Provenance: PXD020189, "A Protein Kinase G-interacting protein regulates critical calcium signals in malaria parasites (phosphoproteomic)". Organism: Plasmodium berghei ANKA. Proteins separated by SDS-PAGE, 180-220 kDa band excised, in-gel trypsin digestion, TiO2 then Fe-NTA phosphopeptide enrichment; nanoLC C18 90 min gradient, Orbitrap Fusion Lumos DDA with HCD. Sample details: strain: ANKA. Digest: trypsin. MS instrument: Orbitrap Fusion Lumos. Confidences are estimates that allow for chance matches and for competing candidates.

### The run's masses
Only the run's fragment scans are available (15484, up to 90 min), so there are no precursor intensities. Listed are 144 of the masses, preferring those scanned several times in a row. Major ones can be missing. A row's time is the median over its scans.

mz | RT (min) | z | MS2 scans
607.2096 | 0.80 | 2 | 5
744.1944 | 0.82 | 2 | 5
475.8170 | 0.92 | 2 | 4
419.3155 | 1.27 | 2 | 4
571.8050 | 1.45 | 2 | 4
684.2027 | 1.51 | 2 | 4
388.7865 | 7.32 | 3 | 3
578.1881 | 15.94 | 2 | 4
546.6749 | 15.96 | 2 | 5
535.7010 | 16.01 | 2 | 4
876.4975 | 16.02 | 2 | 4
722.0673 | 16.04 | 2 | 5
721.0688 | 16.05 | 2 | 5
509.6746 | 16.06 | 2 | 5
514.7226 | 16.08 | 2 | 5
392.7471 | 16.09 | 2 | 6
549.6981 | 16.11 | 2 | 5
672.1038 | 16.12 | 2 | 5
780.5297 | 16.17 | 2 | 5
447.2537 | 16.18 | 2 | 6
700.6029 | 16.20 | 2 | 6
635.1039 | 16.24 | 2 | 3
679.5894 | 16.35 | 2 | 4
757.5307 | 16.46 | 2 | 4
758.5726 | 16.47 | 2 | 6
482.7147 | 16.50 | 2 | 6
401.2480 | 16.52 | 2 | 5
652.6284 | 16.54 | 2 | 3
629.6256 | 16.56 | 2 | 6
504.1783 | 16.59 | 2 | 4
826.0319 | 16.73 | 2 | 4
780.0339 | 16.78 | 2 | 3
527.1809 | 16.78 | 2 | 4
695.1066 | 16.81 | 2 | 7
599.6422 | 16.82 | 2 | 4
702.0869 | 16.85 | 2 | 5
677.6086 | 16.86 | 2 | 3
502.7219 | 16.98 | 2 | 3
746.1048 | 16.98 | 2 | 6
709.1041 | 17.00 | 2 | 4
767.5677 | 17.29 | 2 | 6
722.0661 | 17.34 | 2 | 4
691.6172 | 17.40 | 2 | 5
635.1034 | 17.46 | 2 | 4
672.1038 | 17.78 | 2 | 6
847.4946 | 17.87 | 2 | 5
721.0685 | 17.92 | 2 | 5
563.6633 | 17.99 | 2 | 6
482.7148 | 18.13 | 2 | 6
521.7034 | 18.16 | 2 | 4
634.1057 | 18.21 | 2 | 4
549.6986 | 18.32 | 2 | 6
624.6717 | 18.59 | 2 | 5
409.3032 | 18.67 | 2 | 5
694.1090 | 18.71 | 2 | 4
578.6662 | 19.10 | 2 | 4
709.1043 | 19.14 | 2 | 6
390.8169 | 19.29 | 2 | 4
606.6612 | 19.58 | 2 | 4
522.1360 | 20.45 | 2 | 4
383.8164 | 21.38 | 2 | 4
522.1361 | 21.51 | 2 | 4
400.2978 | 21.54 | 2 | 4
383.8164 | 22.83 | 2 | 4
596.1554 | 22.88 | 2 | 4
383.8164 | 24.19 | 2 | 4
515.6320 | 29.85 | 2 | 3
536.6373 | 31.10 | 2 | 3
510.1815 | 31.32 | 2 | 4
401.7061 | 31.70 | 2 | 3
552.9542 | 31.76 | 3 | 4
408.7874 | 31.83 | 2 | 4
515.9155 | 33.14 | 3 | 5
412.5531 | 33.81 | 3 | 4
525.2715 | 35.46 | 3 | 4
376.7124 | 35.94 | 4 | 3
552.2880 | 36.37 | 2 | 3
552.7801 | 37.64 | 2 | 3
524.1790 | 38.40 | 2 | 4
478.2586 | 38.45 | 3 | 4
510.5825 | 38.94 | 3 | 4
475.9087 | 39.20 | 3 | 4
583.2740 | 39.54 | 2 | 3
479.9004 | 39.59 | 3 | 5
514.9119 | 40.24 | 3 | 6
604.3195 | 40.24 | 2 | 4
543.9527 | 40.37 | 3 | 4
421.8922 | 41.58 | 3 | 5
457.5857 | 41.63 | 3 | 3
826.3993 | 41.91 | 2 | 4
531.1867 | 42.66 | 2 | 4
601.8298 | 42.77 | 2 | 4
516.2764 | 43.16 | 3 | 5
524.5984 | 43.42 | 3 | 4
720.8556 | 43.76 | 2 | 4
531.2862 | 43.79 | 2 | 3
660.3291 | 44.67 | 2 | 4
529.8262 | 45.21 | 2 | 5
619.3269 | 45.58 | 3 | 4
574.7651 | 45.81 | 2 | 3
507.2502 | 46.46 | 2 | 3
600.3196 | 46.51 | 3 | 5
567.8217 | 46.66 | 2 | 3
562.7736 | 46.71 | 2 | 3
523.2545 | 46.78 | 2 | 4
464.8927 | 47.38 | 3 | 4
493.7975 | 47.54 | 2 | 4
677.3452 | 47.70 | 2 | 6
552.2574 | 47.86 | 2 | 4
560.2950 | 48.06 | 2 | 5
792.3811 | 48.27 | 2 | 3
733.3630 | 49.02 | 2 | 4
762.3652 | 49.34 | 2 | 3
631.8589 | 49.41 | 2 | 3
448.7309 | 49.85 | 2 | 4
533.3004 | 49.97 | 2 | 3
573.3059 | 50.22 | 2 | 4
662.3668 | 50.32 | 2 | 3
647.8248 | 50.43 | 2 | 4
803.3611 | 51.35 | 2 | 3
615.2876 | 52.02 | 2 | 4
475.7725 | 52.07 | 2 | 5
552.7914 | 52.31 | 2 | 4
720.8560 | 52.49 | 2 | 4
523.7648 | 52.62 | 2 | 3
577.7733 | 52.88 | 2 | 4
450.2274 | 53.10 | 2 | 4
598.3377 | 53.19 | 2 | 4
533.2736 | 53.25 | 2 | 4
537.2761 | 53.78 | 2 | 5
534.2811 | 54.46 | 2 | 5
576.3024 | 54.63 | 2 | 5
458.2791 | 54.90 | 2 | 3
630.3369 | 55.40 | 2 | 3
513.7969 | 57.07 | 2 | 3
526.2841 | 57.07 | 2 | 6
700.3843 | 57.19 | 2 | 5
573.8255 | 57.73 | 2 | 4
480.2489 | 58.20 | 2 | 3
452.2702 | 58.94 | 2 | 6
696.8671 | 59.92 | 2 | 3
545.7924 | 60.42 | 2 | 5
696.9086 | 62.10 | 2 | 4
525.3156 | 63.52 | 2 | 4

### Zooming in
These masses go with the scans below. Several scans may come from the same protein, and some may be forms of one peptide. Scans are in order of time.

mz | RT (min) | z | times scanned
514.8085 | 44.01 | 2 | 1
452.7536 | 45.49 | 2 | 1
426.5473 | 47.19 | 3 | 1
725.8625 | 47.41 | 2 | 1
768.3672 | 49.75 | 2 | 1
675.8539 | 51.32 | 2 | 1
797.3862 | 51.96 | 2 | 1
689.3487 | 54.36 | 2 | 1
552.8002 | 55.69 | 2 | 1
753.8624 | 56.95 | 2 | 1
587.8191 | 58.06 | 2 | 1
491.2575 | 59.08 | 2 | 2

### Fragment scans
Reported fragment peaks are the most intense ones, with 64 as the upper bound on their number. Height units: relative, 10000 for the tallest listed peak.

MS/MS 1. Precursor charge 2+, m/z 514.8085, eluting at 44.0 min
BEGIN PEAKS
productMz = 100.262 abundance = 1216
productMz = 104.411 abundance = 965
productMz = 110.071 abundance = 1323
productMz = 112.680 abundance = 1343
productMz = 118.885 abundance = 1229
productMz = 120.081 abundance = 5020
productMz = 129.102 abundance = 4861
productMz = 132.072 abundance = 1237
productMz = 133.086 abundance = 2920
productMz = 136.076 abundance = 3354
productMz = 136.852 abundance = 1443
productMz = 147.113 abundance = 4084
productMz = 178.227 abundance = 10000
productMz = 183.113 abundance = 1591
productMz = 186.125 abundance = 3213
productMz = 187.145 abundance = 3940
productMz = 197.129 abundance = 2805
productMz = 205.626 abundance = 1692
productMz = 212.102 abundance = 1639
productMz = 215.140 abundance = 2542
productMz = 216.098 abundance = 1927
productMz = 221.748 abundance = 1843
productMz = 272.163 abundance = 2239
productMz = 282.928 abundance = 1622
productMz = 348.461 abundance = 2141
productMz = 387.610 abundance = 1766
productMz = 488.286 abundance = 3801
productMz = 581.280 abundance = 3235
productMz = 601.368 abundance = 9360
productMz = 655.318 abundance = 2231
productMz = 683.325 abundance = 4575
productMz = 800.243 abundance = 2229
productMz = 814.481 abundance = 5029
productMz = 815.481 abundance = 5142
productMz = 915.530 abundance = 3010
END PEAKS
Potential peptides:
* ITNVIGNAVK: near certain
Assignments:
  129.102 y1-H2O
  147.113 y1
  187.145 a2
  197.129 b2-H2O
  215.140 b2
  488.286 y5
  601.368 y6
  814.481 y8
  815.481 y8 13C
  915.530 y9

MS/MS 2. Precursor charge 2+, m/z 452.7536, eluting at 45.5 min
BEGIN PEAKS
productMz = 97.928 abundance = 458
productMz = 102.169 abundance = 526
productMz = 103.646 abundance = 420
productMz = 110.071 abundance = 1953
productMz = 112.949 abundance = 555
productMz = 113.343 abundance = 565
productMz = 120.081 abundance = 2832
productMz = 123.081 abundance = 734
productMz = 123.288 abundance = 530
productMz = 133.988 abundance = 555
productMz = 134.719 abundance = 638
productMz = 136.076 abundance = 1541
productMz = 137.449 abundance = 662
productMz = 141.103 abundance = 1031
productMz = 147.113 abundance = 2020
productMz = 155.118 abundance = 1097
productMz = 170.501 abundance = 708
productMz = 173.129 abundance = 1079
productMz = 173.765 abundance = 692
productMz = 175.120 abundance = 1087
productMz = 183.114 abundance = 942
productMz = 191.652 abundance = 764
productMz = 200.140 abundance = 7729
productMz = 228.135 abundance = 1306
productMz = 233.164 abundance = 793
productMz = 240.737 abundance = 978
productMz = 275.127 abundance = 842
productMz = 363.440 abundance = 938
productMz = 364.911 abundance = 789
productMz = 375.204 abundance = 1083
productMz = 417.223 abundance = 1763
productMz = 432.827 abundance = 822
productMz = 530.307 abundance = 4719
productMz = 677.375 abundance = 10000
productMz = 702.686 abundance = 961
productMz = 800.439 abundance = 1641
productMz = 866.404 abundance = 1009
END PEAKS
Potential peptides:
* NLFIQNR: very likely
Assignments:
  120.081 F immonium
  175.120 y1
  200.140 a2
  228.135 b2
  375.204 b3
  417.223 y3
  530.307 y4
  677.375 y5

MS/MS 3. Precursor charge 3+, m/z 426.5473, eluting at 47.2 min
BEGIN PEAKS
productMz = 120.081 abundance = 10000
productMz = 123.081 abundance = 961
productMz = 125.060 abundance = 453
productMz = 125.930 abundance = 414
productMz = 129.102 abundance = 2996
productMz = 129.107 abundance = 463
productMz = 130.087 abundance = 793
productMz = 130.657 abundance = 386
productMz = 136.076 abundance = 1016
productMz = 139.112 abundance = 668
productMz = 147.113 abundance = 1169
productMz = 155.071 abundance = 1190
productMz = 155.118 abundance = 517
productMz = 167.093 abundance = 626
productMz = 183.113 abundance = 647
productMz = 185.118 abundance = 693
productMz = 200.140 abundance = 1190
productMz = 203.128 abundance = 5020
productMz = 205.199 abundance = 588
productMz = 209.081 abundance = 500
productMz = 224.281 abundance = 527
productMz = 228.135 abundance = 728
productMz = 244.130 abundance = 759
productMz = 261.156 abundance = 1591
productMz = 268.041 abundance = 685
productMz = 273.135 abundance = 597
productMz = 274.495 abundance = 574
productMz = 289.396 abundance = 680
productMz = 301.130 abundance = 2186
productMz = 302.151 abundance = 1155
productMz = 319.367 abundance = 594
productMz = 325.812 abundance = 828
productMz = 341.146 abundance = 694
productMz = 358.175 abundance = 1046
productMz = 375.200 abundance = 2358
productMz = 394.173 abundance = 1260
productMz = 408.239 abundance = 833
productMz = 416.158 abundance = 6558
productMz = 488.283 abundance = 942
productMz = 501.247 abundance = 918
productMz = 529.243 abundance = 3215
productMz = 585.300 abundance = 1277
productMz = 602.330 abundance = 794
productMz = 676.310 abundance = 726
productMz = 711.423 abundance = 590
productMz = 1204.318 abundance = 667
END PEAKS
Potential peptides:
* YHDIFNINNK: near certain
Assignments:
  120.081 F immonium
  129.102 y1-H2O
  130.087 y1-NH3
  136.076 Y immonium
  147.113 y1
  200.140 internal-NI-CO
  228.135 internal-NI
  244.130 y2-NH3
  261.156 y2
  273.135 a2
  301.130 b2
  358.175 y3-NH3
  375.200 y3
  416.158 b3
  488.283 y4
  501.247 a4
  529.243 b4
  585.300 y5-NH3
  602.330 y5
  676.310 b5

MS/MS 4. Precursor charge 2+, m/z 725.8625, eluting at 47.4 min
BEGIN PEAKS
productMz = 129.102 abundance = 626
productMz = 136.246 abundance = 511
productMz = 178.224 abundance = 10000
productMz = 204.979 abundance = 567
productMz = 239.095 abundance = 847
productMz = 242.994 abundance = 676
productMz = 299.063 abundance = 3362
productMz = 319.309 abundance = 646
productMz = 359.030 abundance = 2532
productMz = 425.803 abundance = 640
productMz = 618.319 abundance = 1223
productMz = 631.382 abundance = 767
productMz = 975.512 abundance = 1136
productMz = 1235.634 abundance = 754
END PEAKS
Potential peptides:
* NTPYTNEINLSGK: very likely
Assignments:
  129.102 y1-H2O
  618.319 y11(2+)
  631.382 y6
  975.512 y9
  1235.634 y11

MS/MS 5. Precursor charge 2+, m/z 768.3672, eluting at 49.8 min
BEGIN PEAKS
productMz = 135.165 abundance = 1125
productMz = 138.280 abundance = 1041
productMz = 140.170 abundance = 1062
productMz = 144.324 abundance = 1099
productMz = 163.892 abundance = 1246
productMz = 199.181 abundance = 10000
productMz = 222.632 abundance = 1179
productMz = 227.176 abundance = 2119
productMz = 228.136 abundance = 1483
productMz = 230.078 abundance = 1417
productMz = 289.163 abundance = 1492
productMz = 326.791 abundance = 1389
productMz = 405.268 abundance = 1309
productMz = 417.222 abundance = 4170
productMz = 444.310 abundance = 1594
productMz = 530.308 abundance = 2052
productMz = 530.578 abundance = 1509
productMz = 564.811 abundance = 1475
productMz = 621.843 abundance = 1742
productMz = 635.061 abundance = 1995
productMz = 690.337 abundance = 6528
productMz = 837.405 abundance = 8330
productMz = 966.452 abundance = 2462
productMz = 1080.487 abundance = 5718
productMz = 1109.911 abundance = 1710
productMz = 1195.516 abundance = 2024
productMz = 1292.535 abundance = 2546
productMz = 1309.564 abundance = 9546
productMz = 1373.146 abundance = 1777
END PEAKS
Potential peptides:
* IINDNEFC(+57.02)IQNR: near certain
Assignments:
  199.181 a2
  227.176 b2
  228.136 internal-IN
  230.078 internal-ND
  289.163 y2
  417.222 y3
  530.308 y4
  690.337 y5
  837.405 y6
  966.452 y7
  1080.487 y8
  1195.516 y9
  1292.535 y10-NH3
  1309.564 y10

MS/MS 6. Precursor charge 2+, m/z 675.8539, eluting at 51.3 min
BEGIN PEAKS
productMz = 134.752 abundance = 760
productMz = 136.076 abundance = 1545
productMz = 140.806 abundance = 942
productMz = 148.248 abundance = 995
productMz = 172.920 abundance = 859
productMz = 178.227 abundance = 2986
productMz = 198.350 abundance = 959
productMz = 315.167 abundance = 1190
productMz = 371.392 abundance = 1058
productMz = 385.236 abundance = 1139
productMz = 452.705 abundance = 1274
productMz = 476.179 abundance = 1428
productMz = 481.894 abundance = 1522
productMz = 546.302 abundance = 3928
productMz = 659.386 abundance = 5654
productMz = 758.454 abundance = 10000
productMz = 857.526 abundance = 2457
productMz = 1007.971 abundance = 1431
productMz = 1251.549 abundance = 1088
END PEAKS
Potential peptides:
* YDNTVVISNIGR: very likely
Assignments:
  136.076 Y immonium
  315.167 internal-NTV
  476.179 b4-H2O
  546.302 y5
  659.386 y6
  758.454 y7
  857.526 y8

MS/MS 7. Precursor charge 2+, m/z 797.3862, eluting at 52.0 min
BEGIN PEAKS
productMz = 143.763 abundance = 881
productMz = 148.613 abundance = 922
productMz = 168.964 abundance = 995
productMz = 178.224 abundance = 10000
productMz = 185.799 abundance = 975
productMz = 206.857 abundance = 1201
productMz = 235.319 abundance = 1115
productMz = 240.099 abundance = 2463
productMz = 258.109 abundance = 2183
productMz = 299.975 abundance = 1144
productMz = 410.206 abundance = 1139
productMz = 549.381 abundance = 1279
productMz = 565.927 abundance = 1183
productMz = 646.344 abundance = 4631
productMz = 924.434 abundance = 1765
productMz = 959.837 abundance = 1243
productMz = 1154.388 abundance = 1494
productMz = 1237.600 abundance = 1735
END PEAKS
Potential peptides:
* EQVALEYDPSISDK: very likely
Assignments:
  240.099 b2-H2O
  258.109 b2
  410.206 b4-H2O
  646.344 y6
  924.434 y8
  1237.600 y11

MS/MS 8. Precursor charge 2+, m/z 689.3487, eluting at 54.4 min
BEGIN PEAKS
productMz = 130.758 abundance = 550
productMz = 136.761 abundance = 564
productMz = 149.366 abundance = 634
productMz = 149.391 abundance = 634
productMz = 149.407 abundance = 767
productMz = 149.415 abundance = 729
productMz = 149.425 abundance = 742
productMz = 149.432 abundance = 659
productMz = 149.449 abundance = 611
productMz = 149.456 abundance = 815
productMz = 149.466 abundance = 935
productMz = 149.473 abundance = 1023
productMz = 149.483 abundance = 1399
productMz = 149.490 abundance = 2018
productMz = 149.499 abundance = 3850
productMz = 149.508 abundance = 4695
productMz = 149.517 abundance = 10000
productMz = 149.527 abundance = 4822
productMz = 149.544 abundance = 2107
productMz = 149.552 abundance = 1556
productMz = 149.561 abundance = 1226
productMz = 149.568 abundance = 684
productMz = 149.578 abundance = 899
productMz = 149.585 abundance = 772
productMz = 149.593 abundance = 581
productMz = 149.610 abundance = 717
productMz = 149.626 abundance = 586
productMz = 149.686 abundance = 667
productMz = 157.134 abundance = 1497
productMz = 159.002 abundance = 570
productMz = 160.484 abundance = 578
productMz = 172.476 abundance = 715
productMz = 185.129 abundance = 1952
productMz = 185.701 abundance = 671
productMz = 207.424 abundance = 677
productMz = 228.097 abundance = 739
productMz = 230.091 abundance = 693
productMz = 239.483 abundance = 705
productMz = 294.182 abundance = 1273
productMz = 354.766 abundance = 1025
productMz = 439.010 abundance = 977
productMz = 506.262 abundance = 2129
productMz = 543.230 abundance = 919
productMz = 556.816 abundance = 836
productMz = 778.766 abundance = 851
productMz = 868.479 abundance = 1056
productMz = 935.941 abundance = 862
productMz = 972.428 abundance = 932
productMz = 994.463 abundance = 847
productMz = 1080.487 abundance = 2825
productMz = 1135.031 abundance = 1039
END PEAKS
Potential peptides:
* ALISGESVDPDFK: very likely
Assignments:
  157.134 a2
  185.129 b2
  294.182 y2
  506.262 y4
  1080.487 y10

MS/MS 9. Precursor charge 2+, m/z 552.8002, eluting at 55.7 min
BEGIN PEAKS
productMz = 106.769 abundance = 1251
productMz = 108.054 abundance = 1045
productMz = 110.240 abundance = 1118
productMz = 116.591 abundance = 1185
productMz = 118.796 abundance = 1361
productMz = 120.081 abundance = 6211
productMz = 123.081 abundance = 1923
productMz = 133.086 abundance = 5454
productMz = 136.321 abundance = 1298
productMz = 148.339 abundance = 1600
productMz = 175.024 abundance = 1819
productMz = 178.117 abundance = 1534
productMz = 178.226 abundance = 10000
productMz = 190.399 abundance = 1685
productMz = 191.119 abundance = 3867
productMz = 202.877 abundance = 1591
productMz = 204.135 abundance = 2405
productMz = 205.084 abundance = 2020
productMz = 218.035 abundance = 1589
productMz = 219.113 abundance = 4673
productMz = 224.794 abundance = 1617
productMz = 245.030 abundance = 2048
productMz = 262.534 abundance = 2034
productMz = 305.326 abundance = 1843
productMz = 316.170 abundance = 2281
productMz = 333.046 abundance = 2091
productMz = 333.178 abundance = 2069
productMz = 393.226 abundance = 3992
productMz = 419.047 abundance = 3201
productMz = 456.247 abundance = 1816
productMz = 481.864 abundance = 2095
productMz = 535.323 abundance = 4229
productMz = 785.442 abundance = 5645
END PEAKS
Potential peptides:
* FATPEIEIGK: very likely
Assignments:
  120.081 F immonium
  191.119 a2
  204.135 y2
  219.113 b2
  393.226 y7(2+)
  785.442 y7

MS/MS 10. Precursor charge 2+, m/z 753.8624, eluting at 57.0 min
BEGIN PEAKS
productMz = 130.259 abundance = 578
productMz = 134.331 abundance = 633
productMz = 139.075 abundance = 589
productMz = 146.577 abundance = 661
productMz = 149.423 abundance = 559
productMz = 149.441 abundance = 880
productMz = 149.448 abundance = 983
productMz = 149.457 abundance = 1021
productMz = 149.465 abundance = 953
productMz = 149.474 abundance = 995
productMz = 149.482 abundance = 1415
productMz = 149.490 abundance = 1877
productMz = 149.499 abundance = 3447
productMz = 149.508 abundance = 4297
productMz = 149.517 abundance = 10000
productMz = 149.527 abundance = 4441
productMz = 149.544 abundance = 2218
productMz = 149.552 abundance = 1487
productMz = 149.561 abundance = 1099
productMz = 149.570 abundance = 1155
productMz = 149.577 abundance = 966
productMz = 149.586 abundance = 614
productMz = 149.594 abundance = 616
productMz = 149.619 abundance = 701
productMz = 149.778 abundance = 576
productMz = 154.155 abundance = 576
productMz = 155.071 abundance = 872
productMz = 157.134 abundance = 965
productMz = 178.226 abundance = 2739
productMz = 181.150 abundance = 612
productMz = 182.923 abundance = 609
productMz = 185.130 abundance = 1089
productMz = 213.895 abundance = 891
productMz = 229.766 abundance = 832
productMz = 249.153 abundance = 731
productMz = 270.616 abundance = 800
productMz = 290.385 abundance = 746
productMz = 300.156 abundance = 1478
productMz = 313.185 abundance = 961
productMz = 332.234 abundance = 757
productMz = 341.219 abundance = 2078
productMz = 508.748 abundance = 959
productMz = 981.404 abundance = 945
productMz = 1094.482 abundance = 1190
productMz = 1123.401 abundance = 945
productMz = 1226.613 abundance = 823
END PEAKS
Potential peptides:
* ALDLIC(+57.02)DDSYPPK: likely
Assignments:
  157.134 a2
  185.130 b2
  300.156 b3
  341.219 y3
  981.404 y8
  1094.482 y9

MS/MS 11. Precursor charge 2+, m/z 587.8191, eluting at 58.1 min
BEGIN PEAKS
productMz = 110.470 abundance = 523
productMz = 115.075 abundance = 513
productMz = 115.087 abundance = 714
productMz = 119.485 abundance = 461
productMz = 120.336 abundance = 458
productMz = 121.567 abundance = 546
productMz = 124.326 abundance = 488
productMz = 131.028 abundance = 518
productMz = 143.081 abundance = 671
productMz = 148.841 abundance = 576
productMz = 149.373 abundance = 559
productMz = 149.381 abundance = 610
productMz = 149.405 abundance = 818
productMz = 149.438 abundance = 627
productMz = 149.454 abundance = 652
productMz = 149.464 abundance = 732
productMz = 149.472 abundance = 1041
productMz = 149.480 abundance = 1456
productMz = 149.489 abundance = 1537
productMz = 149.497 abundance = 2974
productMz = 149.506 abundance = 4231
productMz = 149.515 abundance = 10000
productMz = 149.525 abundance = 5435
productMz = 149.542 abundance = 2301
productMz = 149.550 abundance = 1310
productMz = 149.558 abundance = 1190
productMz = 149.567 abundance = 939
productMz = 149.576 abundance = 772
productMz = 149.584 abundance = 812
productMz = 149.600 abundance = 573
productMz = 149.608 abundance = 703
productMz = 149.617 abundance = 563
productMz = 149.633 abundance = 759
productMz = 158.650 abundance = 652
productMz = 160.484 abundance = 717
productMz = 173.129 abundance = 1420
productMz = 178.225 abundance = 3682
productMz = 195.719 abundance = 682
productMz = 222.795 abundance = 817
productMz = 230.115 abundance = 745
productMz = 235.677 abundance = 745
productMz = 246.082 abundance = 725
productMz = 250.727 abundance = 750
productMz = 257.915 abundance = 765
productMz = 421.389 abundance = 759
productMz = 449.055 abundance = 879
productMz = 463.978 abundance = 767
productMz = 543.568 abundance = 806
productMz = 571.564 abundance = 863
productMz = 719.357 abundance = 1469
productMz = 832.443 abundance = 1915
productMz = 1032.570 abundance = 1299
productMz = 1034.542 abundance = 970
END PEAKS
Potential peptides:
* AASLLNELESK: very likely
Assignments:
  115.087 a2
  143.081 b2
  230.115 b3
  719.357 y6
  832.443 y7
  1032.570 y9

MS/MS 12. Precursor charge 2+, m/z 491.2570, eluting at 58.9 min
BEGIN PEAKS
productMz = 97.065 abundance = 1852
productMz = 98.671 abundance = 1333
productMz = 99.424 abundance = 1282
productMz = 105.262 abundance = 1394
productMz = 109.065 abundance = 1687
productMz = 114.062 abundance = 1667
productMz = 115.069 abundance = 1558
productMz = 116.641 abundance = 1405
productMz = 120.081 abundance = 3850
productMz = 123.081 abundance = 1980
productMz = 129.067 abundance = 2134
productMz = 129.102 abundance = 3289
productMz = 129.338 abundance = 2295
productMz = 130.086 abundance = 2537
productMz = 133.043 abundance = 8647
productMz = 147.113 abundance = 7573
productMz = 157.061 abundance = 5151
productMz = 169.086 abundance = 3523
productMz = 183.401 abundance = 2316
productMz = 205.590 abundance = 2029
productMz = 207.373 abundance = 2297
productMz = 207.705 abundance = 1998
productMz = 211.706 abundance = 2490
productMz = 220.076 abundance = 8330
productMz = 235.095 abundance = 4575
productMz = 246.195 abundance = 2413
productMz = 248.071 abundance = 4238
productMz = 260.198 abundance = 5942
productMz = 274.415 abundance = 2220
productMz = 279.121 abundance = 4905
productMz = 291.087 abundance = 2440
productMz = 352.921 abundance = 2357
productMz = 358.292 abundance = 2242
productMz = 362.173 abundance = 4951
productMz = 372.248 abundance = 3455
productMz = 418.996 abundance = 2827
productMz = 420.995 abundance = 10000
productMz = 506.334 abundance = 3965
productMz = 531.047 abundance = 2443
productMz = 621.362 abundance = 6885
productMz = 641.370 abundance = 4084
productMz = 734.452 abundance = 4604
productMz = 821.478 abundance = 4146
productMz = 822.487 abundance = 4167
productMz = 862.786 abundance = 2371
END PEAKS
Potential peptides:
* C(+57.02)SIDVFLK: near certain
Assignments:
  120.081 F immonium
  129.102 y1-H2O
  130.086 y1-NH3
  133.043 a1
  147.113 y1
  220.076 a2
  248.071 b2
  260.198 y2
  362.173 internal-DVF
  506.334 y4
  621.362 y5
  734.452 y6
  821.478 y7
  822.487 y7 13C

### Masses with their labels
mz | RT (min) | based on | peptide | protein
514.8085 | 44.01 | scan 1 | ITNVIGNAVK | Vacuolar protein sorting-associated protein 51, putative (A0A509ADP1)
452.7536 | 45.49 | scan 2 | NLFIQNR | Vacuolar protein sorting-associated protein 51, putative (A0A509ADP1)
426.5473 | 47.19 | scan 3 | YHDIFNINNK | Cytoadherence linked asexual protein 9 (A0A509APB1)
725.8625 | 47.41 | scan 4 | NTPYTNEINLSGK | Uncharacterized protein (A0A509AMX6)
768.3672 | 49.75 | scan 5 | IINDNEFC(+57.02)IQNR | Uncharacterized protein (A0A509AMX6)
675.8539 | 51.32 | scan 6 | YDNTVVISNIGR | Uncharacterized protein (A0A509AMX6)
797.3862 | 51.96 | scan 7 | EQVALEYDPSISDK | Cytoadherence linked asexual protein 9 (A0A509APB1)
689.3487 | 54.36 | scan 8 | ALISGESVDPDFK | Phosphoenolpyruvate carboxylase (A0A509AJS3)
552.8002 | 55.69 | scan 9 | FATPEIEIGK | Phosphoenolpyruvate carboxylase (A0A509AJS3)
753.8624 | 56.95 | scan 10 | ALDLIC(+57.02)DDSYPPK (uncertain) | Cytoadherence linked asexual protein 9 (A0A509APB1), if the peptide is right
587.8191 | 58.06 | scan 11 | AASLLNELESK | Cytoadherence linked asexual protein 9 (A0A509APB1)
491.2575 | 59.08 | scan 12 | C(+57.02)SIDVFLK | Cytoadherence linked asexual protein 9 (A0A509APB1)

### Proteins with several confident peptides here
- Scans 1 and 2: 2 peptides of Vacuolar protein sorting-associated protein 51, putative (PBANKA_0210000, A0A509ADP1). These scans cover residues 36-45 and 338-344 of its 1296 residues.
- Scans 3, 7, 11 and 12: 4 peptides of Cytoadherence linked asexual protein 9 (PBANKA_0836300, A0A509APB1). These scans cover residues 117-130, 650-660, 781-790 and 1227-1234 of its 1349 residues. Scan 10 may belong here too.
- Scans 4, 5 and 6: 3 peptides of Uncharacterized protein (PBANKA_1005400, A0A509AMX6). These scans cover residues 279-291, 341-352 and 651-662 of its 1605 residues.
- Scans 8 and 9: 2 peptides of Phosphoenolpyruvate carboxylase (PBANKA_1017900, A0A509AJS3). These scans cover residues 403-415 and 769-778 of its 1120 residues.